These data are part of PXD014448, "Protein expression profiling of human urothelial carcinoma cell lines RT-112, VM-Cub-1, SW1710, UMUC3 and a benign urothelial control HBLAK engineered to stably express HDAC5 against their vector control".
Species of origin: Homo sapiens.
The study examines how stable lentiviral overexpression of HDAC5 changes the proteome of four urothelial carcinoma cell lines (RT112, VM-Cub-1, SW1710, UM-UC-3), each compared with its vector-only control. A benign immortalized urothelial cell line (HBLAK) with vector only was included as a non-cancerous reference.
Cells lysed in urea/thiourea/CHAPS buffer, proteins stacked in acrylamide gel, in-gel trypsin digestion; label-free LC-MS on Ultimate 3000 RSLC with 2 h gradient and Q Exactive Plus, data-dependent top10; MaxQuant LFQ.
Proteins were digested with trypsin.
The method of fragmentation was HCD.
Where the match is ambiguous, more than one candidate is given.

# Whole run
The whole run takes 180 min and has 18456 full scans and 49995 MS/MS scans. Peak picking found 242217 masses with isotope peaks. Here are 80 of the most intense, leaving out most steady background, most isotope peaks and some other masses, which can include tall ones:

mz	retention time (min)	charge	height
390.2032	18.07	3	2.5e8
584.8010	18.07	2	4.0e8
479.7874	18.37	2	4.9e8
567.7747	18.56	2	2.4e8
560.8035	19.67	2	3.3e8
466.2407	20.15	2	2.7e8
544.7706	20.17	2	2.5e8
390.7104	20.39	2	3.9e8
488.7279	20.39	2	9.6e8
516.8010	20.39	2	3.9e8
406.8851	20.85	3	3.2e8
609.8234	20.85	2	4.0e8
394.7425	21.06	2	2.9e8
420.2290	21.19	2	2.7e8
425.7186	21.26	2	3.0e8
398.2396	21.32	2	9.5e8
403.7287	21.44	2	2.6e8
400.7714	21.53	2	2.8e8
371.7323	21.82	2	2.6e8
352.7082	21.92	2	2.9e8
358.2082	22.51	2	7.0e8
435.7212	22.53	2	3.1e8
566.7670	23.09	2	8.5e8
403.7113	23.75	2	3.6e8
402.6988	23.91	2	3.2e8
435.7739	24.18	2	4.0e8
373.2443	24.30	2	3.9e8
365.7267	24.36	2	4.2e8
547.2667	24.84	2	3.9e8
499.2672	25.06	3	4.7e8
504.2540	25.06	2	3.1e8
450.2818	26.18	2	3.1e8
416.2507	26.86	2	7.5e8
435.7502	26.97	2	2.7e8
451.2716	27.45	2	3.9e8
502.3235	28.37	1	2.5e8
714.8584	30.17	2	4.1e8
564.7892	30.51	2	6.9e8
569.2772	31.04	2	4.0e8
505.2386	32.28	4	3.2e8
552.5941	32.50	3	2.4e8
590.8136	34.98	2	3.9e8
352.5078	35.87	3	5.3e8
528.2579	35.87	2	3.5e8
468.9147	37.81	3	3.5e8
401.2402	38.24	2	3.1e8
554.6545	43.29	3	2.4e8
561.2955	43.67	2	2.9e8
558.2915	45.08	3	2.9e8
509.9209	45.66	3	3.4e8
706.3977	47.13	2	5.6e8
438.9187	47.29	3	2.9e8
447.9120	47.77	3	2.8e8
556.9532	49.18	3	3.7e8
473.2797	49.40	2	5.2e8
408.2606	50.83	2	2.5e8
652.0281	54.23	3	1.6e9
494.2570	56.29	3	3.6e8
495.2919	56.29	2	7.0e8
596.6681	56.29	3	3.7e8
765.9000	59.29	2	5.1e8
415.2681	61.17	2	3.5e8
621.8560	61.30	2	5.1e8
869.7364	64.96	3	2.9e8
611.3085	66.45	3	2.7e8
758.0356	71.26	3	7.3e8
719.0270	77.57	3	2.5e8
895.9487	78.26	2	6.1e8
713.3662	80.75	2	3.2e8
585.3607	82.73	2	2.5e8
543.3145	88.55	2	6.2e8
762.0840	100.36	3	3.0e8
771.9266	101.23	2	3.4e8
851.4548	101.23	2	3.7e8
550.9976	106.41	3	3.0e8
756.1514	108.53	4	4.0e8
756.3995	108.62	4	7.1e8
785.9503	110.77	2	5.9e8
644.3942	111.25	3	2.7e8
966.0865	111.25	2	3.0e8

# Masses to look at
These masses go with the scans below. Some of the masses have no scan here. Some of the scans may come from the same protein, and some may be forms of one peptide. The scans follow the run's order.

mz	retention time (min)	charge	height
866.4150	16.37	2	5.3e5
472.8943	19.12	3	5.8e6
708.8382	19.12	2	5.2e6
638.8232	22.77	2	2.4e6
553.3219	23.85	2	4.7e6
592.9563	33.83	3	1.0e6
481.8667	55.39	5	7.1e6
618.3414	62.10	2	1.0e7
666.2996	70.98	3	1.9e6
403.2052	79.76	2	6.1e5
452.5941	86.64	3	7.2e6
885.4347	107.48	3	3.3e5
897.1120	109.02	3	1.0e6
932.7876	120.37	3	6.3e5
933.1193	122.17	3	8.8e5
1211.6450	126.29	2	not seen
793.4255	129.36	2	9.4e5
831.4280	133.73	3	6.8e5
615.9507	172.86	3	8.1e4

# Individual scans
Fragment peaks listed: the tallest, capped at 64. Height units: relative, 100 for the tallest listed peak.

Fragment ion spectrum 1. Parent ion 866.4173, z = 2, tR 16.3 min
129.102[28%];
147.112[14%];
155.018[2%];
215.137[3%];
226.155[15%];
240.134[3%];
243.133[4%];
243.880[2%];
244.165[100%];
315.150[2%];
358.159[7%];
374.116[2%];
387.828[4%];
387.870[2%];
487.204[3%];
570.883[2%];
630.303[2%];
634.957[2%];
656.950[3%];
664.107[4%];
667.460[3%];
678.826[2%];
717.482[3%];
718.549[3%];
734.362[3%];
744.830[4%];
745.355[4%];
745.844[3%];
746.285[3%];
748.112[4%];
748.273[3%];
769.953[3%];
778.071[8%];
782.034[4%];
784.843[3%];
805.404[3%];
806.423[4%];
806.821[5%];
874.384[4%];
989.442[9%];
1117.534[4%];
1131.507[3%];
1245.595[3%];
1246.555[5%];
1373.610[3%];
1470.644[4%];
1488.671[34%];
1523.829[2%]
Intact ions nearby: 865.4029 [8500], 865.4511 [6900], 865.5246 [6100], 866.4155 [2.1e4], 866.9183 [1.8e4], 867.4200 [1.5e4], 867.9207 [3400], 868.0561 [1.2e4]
Marked peaks: none
Peptide: no peptide assigned

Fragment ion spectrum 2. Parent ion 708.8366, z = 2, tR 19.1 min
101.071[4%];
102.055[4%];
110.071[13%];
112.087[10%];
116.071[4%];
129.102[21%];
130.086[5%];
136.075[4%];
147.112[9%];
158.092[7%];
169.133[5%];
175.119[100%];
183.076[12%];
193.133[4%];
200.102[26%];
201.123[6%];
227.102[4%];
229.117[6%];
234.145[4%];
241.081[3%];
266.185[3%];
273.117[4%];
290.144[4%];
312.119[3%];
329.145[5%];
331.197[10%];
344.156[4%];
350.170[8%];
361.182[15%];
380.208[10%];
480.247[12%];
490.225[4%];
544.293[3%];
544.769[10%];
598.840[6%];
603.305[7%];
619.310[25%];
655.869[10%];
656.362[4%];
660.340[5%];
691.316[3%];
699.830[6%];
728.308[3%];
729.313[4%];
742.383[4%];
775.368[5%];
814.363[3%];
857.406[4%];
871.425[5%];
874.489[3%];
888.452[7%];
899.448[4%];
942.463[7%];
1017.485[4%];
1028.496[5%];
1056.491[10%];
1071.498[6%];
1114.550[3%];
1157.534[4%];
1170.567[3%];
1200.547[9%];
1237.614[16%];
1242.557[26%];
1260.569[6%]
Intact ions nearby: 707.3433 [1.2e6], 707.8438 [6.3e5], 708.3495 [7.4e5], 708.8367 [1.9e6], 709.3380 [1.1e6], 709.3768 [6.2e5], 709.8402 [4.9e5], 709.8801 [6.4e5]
Marked peaks: 101.071 -> Q immonium | 102.055 -> E immonium | 112.087 -> R-NH3 immonium | 158.092 -> y1-NH3 | 175.119 -> y1 | 183.076 -> b2-NH3 | 200.102 -> b2 | 273.117 -> y2-NH3 | 290.144 -> y2 | 312.119 -> b3-NH3 | 329.145 -> b3 | 344.156 -> y3-NH3 | 361.182 -> y3 | 380.208 -> y6++ | 480.247 -> y8++ | 490.225 -> y4 | 544.769 -> y9++ | 603.305 -> y5 | 699.830 -> prec-H2O++ | 742.383 -> y6-NH3 | 814.363 -> b7 | 871.425 -> y7-NH3 | 888.452 -> y7 | 942.463 -> y8-NH3 | 1028.496 -> a9 | 1056.491 -> b9 | 1071.498 -> y9-NH3 | 1200.547 -> y10-NH3 | 1242.557 -> b11
Peptide: AQEEAERLEADR
How sure: 0.99
Competing matches: none close
From: Ezrin (EZR, P15311)

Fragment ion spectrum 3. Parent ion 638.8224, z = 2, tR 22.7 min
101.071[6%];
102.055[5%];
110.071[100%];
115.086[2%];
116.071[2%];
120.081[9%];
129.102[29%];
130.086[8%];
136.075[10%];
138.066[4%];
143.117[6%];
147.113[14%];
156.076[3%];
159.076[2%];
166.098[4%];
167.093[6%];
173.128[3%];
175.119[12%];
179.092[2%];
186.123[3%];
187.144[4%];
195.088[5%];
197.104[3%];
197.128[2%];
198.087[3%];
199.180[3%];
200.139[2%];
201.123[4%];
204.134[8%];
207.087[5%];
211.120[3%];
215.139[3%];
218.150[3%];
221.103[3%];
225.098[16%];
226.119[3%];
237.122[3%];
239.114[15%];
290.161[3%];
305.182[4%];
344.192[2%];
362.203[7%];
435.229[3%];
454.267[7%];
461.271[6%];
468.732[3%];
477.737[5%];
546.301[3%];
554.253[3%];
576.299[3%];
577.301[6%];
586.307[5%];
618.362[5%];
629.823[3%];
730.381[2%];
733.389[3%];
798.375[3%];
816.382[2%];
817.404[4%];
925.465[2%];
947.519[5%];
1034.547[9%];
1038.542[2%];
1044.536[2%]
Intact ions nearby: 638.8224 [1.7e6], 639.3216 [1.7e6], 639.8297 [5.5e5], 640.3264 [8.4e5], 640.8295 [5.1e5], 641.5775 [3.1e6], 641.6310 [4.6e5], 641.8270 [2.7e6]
Marked peaks: 110.071 -> H immonium | 120.081 -> F immonium | 129.102 -> y1-H2O | 130.086 -> y1-NH3 | 147.113 -> y1 | 187.144 -> internal TL-CO | 197.104 -> a2 | 197.128 -> internal TL-H2O | 200.139 -> y2-H2O | 201.123 -> y2-NH3 | 207.087 -> b2-H2O | 215.139 -> internal TL | 218.150 -> y2 | 225.098 -> b2 | 554.253 -> b5
Peptide: HSTLDFM(cam)LGAK
How sure: 0.40
Competing matches: none close
From: Spermine synthase (SMS, P52788), if the peptide is right

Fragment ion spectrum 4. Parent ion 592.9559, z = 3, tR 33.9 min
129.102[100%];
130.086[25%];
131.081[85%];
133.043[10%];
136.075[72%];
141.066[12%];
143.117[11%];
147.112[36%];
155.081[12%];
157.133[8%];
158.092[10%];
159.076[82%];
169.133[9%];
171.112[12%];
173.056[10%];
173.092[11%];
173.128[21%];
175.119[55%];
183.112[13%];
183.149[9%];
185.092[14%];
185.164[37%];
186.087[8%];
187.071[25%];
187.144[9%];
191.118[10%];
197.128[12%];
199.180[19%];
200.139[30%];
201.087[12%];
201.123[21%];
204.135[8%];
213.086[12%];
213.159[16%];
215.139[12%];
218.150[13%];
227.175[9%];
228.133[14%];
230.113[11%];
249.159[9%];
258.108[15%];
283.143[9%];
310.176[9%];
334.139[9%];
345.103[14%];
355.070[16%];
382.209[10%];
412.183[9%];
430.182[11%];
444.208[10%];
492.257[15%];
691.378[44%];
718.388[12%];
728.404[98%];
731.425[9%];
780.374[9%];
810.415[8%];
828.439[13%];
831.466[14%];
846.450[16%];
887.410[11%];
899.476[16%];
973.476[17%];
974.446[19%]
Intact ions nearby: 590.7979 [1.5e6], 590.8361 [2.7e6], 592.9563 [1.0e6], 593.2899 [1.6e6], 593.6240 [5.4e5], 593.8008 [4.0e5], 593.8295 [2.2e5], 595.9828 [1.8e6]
Marked peaks: 129.102 -> y1-H2O | 130.086 -> y1-NH3 | 131.081 -> a2 | 136.075 -> Y immonium | 141.066 -> b2-H2O | 147.112 -> y1 | 159.076 -> b2 | 230.113 -> b3 | 258.108 -> internal AAD | 310.176 -> y2 | 382.209 -> internal PVNA | 691.378 -> y6 | 828.439 -> y7 | 899.476 -> y8
Peptide: SAADAEGYLAHPVNAYK
How sure: 0.90
Competing matches: none close
From: Prolyl 4-hydroxylase subunit alpha-2 (P4HA2, O15460)

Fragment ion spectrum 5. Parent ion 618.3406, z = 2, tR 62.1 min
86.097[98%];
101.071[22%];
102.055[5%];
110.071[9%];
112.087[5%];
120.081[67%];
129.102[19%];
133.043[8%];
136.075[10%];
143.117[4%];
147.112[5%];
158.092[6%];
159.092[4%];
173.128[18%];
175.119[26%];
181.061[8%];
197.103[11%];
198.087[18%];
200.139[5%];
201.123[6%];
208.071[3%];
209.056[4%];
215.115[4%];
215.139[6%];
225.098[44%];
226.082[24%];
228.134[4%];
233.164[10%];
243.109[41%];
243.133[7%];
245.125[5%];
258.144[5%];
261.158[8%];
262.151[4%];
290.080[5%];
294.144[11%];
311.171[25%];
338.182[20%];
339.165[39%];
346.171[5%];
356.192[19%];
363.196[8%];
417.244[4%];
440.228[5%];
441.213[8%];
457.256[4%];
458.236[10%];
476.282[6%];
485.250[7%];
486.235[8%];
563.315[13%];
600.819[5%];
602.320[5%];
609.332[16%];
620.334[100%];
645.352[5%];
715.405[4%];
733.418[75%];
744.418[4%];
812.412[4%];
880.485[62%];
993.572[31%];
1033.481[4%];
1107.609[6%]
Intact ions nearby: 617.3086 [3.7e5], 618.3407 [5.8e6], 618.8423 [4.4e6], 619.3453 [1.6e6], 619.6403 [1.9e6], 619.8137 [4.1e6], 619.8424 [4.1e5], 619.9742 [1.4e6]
Marked peaks: 86.097 -> L/I immonium | 101.071 -> a1 | 112.087 -> R-NH3 immonium | 120.081 -> F immonium | 158.092 -> y1-NH3 | 173.128 -> internal SL-CO | 175.119 -> y1 | 200.139 -> internal NL-CO | 201.123 -> internal SL | 215.115 -> a2 | 215.139 -> internal LT | 225.098 -> b2-H2O | 226.082 -> b2-NH3 | 228.134 -> internal NL | 233.164 -> internal LF-CO | 243.109 -> b2 | 245.125 -> y2-NH3 | 258.144 -> internal LGS | 261.158 -> internal LF | 262.151 -> y2 | 338.182 -> b3-H2O | 339.165 -> b3-NH3 | 346.171 -> y3-NH3 | 356.192 -> b3 | 363.196 -> y3 | 476.282 -> y4 | 485.250 -> b4-H2O | 486.235 -> b4-NH3 | 563.315 -> y5 | 602.320 -> y6-H2O | 609.332 -> prec-H2O++ | 620.334 -> y6 | 715.405 -> y7-H2O | 733.418 -> y7 | 880.485 -> y8 | 993.572 -> y9 | 1107.609 -> y10
Peptide: QNLFLGSLTSR
How sure: 0.99
Competing matches: none close
From: Mitochondrial import inner membrane translocase subunit TIM50 (TIMM50, Q3ZCQ8)

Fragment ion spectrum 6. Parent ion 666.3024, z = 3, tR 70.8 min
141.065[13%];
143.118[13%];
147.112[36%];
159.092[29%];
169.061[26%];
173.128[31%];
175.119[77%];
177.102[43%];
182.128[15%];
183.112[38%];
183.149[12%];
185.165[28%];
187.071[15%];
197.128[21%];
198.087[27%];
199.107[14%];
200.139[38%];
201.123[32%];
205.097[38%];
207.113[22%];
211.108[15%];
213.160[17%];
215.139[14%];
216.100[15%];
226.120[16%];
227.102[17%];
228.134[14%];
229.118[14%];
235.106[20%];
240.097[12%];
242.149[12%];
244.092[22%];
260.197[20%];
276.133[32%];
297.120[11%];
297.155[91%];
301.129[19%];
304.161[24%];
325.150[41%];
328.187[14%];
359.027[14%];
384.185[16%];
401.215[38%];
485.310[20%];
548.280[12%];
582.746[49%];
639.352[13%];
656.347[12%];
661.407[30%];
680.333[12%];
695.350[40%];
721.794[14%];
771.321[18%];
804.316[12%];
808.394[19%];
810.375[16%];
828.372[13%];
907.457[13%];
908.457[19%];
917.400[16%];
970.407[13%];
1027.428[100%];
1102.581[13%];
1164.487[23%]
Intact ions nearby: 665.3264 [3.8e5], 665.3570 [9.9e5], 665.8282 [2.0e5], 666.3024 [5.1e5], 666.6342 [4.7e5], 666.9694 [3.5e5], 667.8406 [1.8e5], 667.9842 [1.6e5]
Marked peaks: 169.061 -> b2-H2O | 175.119 -> y1 | 187.071 -> b2 | 216.100 -> a3 | 244.092 -> b3 | 304.161 -> y2 | 325.150 -> b4-H2O | 328.187 -> internal IVD | 384.185 -> y3-NH3 | 401.215 -> y3 | 548.280 -> y4 | 582.746 -> y9++ | 695.350 -> y5 | 721.794 -> y11++ | 771.321 -> y12++ | 810.375 -> y6 | 970.407 -> y7 | 1027.428 -> y8 | 1164.487 -> y9
Peptide: EGGVIVDYHGC(cam)DFFPER
How sure: 0.99
Competing matches: none close
From: Adenylate kinase isoenzyme 6 (AK6, Q9Y3D8)

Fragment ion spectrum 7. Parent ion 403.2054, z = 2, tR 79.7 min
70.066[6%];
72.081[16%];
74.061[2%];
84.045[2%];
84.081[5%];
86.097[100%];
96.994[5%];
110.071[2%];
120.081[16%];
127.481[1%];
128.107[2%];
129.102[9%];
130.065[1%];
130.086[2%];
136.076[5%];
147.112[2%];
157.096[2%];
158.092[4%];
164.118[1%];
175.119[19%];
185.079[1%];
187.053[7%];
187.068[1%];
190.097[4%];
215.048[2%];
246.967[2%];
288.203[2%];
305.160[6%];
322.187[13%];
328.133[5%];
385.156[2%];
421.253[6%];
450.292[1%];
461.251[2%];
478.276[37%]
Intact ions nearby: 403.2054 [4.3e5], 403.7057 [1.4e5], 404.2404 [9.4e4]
Marked peaks: 72.081 -> V immonium | 86.097 -> L/I immonium | 120.081 -> F immonium | 129.102 -> internal GV-CO | 157.096 -> internal GV | 158.092 -> y1-NH3 | 175.119 -> y1 | 187.053 -> a2 | 215.048 -> b2 | 305.160 -> y2-NH3 | 322.187 -> y2 | 328.133 -> b3 | 385.156 -> b4 | 421.253 -> y3 | 461.251 -> y4-NH3 | 478.276 -> y4
Peptide: C(pyrocam)ALGVFR
How sure: 0.75
Competing matches: none close
From: 26S proteasome non-ATPase regulatory subunit 2 (PSMD2, Q13200), if the peptide is right

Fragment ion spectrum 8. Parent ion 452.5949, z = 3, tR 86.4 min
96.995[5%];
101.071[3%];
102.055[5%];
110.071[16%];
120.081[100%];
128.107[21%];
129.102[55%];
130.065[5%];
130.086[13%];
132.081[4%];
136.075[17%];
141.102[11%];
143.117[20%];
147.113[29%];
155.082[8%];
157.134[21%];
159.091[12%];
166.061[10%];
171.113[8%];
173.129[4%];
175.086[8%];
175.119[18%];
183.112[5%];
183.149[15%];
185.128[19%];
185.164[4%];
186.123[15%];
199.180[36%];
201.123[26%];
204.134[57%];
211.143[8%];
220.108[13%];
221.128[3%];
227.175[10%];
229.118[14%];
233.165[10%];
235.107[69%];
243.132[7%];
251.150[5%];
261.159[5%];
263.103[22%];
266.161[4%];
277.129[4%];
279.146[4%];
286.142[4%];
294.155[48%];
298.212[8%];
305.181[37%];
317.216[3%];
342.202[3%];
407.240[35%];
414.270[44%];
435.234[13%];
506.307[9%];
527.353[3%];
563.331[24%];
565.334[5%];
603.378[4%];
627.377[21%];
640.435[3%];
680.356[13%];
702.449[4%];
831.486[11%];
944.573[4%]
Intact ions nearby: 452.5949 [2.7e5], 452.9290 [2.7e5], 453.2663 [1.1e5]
Marked peaks: 110.071 -> H immonium | 120.081 -> F immonium | 129.102 -> a1 | 130.086 -> y1-NH3 | 143.117 -> internal GI-CO | 147.113 -> y1 | 171.113 -> internal GI | 186.123 -> y2-H2O | 201.123 -> internal ID-CO | 204.134 -> y2 | 229.118 -> internal ID | 233.165 -> internal IF-CO | 251.150 -> internal HL | 261.159 -> internal IF | 266.161 -> a2 | 286.142 -> internal GID | 294.155 -> b2 | 305.181 -> y3 | 342.202 -> internal IDI | 407.240 -> b3 | 506.307 -> b4 | 563.331 -> b5 | 565.334 -> y5 | 680.356 -> y6
Peptide: (cam)-VHLVGIDIFTGK
How sure: 0.65
Competing matches: VH(cam)LVGIDIFTGK (0.10)
From: Eukaryotic translation initiation factor 5A-1 (EIF5A, P63241) (or a close relative), if the peptide is right

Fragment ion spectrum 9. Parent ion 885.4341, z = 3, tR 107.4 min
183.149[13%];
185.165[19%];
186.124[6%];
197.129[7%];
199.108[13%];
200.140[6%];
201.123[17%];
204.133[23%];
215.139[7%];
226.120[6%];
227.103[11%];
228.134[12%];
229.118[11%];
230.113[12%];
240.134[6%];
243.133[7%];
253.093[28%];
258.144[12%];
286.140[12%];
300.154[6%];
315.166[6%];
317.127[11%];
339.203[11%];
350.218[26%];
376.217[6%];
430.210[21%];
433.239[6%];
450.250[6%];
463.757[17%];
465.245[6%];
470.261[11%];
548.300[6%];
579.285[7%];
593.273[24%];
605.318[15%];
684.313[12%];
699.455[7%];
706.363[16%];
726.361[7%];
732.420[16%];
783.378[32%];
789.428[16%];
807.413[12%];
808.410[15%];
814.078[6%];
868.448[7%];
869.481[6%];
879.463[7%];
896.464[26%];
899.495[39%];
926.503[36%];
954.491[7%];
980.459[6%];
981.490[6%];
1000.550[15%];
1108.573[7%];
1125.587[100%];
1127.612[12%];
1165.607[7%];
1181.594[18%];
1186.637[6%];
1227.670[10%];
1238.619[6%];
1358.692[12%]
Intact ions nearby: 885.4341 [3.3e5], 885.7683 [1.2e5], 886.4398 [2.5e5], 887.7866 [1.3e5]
Marked peaks: 317.127 -> b2 | 430.210 -> b3 | 450.250 -> y8++ | 593.273 -> b4 | 706.363 -> b5 | 807.413 -> b6 | 899.495 -> y8 | 1108.573 -> y10-NH3 | 1125.587 -> y10
Peptide: (cam)-VC(cam)LYLTSC(cam)VNYVPEPENSALLR
How sure: 0.40
Competing matches: none close
From: 26S proteasome non-ATPase regulatory subunit 2 (PSMD2, Q13200), if the peptide is right

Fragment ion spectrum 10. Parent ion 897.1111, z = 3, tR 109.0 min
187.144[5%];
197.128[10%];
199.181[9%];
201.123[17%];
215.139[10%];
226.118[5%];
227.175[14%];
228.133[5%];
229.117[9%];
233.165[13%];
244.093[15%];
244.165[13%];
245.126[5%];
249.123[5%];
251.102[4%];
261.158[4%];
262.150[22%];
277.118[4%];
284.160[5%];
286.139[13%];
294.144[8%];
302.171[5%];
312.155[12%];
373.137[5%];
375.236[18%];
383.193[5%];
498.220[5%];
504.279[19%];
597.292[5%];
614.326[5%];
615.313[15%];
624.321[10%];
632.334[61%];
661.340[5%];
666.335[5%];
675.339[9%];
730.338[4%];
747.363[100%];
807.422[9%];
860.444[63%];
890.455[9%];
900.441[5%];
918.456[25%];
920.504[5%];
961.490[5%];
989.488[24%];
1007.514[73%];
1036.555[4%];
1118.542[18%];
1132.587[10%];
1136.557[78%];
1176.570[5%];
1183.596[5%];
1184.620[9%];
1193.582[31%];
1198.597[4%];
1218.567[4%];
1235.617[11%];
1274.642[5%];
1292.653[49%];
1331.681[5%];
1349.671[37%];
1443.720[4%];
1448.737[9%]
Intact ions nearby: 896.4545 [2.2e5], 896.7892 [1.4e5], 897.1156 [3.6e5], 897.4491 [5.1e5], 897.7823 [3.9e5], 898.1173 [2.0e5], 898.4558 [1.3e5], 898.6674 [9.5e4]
Marked peaks: 187.144 -> internal LT-CO | 197.128 -> internal LT-H2O | 201.123 -> b2 | 215.139 -> internal LT | 229.117 -> internal VE | 233.165 -> internal FI-CO | 244.093 -> internal DQ | 245.126 -> y2-NH3 | 249.123 -> internal EF-CO | 261.158 -> internal FI | 262.150 -> y2 | 277.118 -> internal EF | 284.160 -> b3-H2O | 286.139 -> internal GVE | 302.171 -> b3 | 373.137 -> internal DQE | 375.236 -> y3 | 504.279 -> y4 | 614.326 -> y5-H2O | 615.313 -> y5-NH3 | 632.334 -> y5 | 730.338 -> y6-NH3 | 747.363 -> y6 | 860.444 -> y7 | 1007.514 -> y8 | 1118.542 -> y9-H2O | 1136.557 -> y9 | 1235.617 -> y10 | 1274.642 -> y11-H2O | 1292.653 -> y11 | 1448.737 -> y13
Peptide: SLTLGYM(cam)AEAFGVGVEFIDQELSR
How sure: 0.50
Competing matches: SLTLGYMAE(cam)AFGVGVEFIDQELSR (0.20)
From: 26S proteasome non-ATPase regulatory subunit 6 (PSMD6, Q15008), if the peptide is right

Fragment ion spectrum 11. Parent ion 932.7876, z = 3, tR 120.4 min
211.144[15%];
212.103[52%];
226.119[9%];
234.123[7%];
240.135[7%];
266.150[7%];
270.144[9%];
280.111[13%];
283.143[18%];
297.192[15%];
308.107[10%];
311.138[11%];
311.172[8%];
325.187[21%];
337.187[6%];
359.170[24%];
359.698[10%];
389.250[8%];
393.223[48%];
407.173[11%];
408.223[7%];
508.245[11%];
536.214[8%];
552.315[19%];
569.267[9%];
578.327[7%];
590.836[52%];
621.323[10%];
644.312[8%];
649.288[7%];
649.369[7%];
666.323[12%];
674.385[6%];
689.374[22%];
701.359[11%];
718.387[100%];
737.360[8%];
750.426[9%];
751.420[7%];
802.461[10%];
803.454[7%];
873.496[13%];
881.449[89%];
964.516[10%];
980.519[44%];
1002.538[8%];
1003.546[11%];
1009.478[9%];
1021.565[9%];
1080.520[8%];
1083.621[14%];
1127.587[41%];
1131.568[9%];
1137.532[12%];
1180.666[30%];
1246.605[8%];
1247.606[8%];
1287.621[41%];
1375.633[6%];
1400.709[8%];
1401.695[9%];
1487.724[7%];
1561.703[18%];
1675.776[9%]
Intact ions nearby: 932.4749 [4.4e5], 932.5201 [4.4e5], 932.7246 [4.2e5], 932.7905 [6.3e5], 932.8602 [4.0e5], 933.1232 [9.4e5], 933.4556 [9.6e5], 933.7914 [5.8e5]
Marked peaks: 211.144 -> internal PL | 280.111 -> internal C(cam)F-CO | 283.143 -> a2 | 308.107 -> internal C(cam)F | 311.138 -> b2 | 311.172 -> y5++ | 359.698 -> y6++ | 393.223 -> y3 | 407.173 -> internal C(cam)FV | 508.245 -> y4 | 536.214 -> b5-NH3 | 644.312 -> y10++ | 666.323 -> b6 | 701.359 -> y6-NH3 | 718.387 -> y6 | 737.360 -> b7 | 881.449 -> y7 | 980.519 -> y8 | 1009.478 -> b11 | 1080.520 -> b12 | 1127.587 -> y9 | 1137.532 -> b13 | 1287.621 -> y10 | 1400.709 -> y11 | 1487.724 -> y12
Peptide: YFAGNLASGGAAGATSLC(cam)FVYPLDFAR
How sure: 0.99
Competing matches: none close
From: ADP/ATP translocase 2 (SLC25A5, P05141) (or a close relative)

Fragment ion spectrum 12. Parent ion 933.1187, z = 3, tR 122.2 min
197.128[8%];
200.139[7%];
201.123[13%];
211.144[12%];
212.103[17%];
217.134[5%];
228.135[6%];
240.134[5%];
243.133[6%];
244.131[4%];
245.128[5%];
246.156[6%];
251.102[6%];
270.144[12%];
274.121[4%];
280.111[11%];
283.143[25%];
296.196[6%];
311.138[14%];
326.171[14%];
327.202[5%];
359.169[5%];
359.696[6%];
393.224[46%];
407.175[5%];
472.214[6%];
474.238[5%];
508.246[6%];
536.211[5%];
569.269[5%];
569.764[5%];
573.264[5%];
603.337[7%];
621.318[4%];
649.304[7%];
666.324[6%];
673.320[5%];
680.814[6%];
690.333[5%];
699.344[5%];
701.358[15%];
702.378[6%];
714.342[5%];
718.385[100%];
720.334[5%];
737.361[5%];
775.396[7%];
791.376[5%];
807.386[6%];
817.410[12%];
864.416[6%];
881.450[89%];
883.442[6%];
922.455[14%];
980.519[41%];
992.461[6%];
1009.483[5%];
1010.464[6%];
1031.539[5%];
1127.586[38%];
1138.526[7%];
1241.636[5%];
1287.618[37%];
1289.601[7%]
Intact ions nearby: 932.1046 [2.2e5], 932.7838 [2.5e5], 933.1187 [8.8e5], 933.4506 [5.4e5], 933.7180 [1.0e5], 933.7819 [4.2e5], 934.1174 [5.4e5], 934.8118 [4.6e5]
Marked peaks: 200.139 -> internal NL-CO | 201.123 -> internal SL | 211.144 -> internal PL | 228.135 -> internal NL | 246.156 -> y2 | 274.121 -> internal LC(cam) | 283.143 -> a2 | 311.138 -> b2 | 326.171 -> internal PLD | 359.696 -> y6++ | 393.224 -> y3 | 407.175 -> internal C(cam)FV | 508.246 -> y4 | 536.211 -> b5-NH3 | 649.304 -> b6-NH3 | 666.324 -> b6 | 701.358 -> y6-NH3 | 718.385 -> y6 | 720.334 -> b7-NH3 | 737.361 -> b7 | 864.416 -> y7-NH3 | 881.450 -> y7 | 980.519 -> y8 | 1127.586 -> y9 | 1287.618 -> y10
Peptide: YFAGNLASGGAAGATSLC(cam)FVYPLDFAR as its M+1 isotope
How sure: 0.85
Competing matches: none close
From: ADP/ATP translocase 2 (SLC25A5, P05141) (or a close relative)

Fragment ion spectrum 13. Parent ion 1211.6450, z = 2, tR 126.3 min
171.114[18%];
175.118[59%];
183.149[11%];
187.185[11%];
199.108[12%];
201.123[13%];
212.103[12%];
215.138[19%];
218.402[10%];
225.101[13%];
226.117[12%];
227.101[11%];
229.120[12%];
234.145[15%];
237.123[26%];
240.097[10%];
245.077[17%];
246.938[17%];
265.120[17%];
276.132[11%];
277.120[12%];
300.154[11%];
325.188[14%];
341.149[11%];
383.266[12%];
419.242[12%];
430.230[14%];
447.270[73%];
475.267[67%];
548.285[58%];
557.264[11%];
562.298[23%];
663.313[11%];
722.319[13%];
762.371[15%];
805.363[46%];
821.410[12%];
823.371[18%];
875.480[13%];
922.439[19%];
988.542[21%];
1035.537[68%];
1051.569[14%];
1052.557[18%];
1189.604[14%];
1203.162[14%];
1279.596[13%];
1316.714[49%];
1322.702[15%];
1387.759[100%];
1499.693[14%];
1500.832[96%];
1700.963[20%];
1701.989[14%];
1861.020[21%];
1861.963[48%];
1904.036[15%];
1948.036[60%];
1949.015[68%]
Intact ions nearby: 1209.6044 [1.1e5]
Marked peaks: 175.118 -> y1 | 201.123 -> internal TV | 245.077 -> internal DE | 419.242 -> y3 | 447.270 -> a4 | 475.267 -> b4 | 548.285 -> y4 | 562.298 -> b5 | 663.313 -> y5 | 722.319 -> b6 | 762.371 -> y6 | 805.363 -> b7-H2O | 823.371 -> b7 | 875.480 -> y7 | 922.439 -> b8 | 988.542 -> y8 | 1035.537 -> b9 | 1189.604 -> b11-H2O | 1316.714 -> y11 | 1387.759 -> y12 | 1500.832 -> y13 | 1700.963 -> y15 | 1861.020 -> y16 | 1948.036 -> y17
Peptide: (pyro)-QLLHSC(cam)TVIATNILLVDEIMR
How sure: 0.99
Competing matches: none close
From: T-complex protein 1 subunit zeta (CCT6A, P40227) (or a close relative)

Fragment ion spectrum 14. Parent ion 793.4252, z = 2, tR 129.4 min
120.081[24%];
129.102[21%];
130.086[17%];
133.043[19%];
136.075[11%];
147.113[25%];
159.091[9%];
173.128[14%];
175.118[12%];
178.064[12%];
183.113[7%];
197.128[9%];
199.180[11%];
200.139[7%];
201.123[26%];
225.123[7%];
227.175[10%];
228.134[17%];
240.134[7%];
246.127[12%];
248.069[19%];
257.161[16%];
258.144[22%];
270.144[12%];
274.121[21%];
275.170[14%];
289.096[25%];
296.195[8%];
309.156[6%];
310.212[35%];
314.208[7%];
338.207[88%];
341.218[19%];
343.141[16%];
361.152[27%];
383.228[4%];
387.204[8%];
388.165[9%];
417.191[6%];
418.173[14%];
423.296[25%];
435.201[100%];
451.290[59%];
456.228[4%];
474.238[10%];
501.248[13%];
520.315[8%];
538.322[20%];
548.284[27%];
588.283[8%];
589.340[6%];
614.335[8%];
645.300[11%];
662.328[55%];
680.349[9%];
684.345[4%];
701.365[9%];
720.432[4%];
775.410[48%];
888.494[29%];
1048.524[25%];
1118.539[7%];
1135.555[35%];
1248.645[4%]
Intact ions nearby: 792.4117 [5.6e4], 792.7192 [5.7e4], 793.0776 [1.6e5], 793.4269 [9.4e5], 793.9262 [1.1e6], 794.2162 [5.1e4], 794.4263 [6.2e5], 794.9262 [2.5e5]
Marked peaks: 129.102 -> y1-H2O | 130.086 -> y1-NH3 | 133.043 -> C(cam) immonium | 147.113 -> y1 | 173.128 -> internal LS-CO | 183.113 -> internal LS-H2O | 197.128 -> a2 | 199.180 -> internal LI-CO | 200.139 -> internal LN-CO | 201.123 -> internal LS | 225.123 -> b2 | 227.175 -> internal LI | 228.134 -> internal LN | 246.127 -> internal C(cam)L-CO | 248.069 -> internal SC(cam) | 257.161 -> y2-H2O | 258.144 -> y2-NH3 | 274.121 -> internal C(cam)L | 275.170 -> y2 | 289.096 -> internal C(cam)Q | 296.195 -> internal ILS-H2O | 310.212 -> a3 | 314.208 -> internal ILS | 338.207 -> b3 | 341.218 -> internal LLN | 343.141 -> internal LSC(cam)-H2O | 361.152 -> internal LSC(cam) | 387.204 -> internal C(cam)LL | 388.165 -> internal NIC(cam) | 417.191 -> y3-H2O | 418.173 -> y3-NH3 | 423.296 -> a4 | 435.201 -> y3 | 451.290 -> b4 | 474.238 -> internal ILSC(cam) | 501.248 -> internal C(cam)LLN | 520.315 -> b5-H2O | 538.322 -> b5 | 548.284 -> y4 | 645.300 -> y5-NH3 | 662.328 -> y5 | 775.410 -> y6 | 888.494 -> y7 | 1048.524 -> y8 | 1118.539 -> y9-NH3 | 1135.555 -> y9 | 1248.645 -> y10
Peptide: (pyro)-QLILSC(cam)LLNIC(cam)QK
How sure: 0.99
Competing matches: none close
From: HEAT repeat-containing protein 1 (HEATR1, Q9H583)

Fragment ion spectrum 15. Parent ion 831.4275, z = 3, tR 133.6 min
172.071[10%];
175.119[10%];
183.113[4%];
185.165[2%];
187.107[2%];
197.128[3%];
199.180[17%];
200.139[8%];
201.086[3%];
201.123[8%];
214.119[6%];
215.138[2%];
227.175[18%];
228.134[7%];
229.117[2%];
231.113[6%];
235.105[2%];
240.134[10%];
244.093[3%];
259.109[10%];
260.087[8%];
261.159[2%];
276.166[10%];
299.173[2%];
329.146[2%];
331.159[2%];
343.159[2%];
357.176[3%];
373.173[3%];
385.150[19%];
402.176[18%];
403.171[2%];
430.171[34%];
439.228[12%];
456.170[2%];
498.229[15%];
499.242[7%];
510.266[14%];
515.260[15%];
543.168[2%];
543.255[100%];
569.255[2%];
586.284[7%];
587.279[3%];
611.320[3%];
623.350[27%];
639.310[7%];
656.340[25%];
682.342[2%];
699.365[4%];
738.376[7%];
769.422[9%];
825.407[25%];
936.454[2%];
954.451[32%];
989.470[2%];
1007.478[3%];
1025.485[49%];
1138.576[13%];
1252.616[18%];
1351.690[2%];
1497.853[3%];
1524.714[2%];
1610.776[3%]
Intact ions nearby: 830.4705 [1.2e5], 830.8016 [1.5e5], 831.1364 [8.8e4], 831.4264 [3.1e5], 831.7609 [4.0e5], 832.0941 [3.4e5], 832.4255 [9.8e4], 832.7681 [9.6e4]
Marked peaks: 172.071 -> internal GN | 175.119 -> y1 | 183.113 -> internal LS-H2O | 199.180 -> internal IL-CO | 200.139 -> internal NI-CO | 201.086 -> internal AE | 201.123 -> internal LS | 214.119 -> internal VN | 227.175 -> internal IL | 228.134 -> internal NI | 229.117 -> internal DL | 231.113 -> a2 | 235.105 -> internal AY | 259.109 -> b2 | 260.087 -> internal SGD | 276.166 -> y2 | 299.173 -> internal NLA | 329.146 -> internal DVN | 373.173 -> internal LSGD | 402.176 -> a4 | 430.171 -> b4 | 439.228 -> y3 | 510.266 -> y4 | 515.260 -> a5 | 543.255 -> b5 | 623.350 -> y5 | 639.310 -> b6-NH3 | 656.340 -> b6 | 738.376 -> y6 | 769.422 -> b7 | 825.407 -> y7 | 954.451 -> y8 | 1007.478 -> y9-H2O | 1025.485 -> y9 | 1138.576 -> y10 | 1252.616 -> y11 | 1351.690 -> y12 | 1610.776 -> y15
Peptide: (pyro)-QFGNILILSGDVNLAESDLAYTR
How sure: 0.99
Competing matches: none close
From: Spermine synthase (SMS, P52788)

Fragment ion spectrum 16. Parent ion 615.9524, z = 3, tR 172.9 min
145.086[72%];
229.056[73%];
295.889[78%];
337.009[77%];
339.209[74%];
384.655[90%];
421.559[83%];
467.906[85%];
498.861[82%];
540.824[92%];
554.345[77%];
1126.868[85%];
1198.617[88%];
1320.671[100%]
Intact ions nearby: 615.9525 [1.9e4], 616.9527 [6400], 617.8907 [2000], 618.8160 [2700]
Marked peaks: none
Peptide: no confident match

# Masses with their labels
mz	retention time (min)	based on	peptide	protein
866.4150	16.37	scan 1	unknown	-
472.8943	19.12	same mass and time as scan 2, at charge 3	AQEEAERLEADR	EZR
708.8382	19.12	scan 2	AQEEAERLEADR	EZR
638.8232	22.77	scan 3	HSTLDFM(cam)LGAK (only a guess)	SMS, if the peptide is right
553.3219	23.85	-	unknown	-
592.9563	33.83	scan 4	SAADAEGYLAHPVNAYK	P4HA2
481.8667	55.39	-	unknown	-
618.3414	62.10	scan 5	QNLFLGSLTSR	TIMM50
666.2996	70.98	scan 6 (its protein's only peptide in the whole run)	EGGVIVDYHGC(cam)DFFPER	AK6 (rests on one peptide)
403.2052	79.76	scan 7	C(pyrocam)ALGVFR (uncertain)	PSMD2, if the peptide is right
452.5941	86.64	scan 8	(cam)-VHLVGIDIFTGK (uncertain)	EIF5A (or a close relative), if the peptide is right
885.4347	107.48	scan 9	(cam)-VC(cam)LYLTSC(cam)VNYVPEPENSALLR (only a guess)	PSMD2, if the peptide is right
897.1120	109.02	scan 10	SLTLGYM(cam)AEAFGVGVEFIDQELSR (only a guess)	PSMD6, if the peptide is right
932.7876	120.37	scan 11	YFAGNLASGGAAGATSLC(cam)FVYPLDFAR	SLC25A5 (or a close relative)
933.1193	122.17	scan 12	YFAGNLASGGAAGATSLC(cam)FVYPLDFAR as its M+1 isotope	SLC25A5 (or a close relative)
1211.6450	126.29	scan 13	(pyro)-QLLHSC(cam)TVIATNILLVDEIMR	CCT6A (or a close relative)
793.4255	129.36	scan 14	(pyro)-QLILSC(cam)LLNIC(cam)QK	HEATR1
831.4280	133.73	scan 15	(pyro)-QFGNILILSGDVNLAESDLAYTR	SMS
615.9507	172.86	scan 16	unknown	-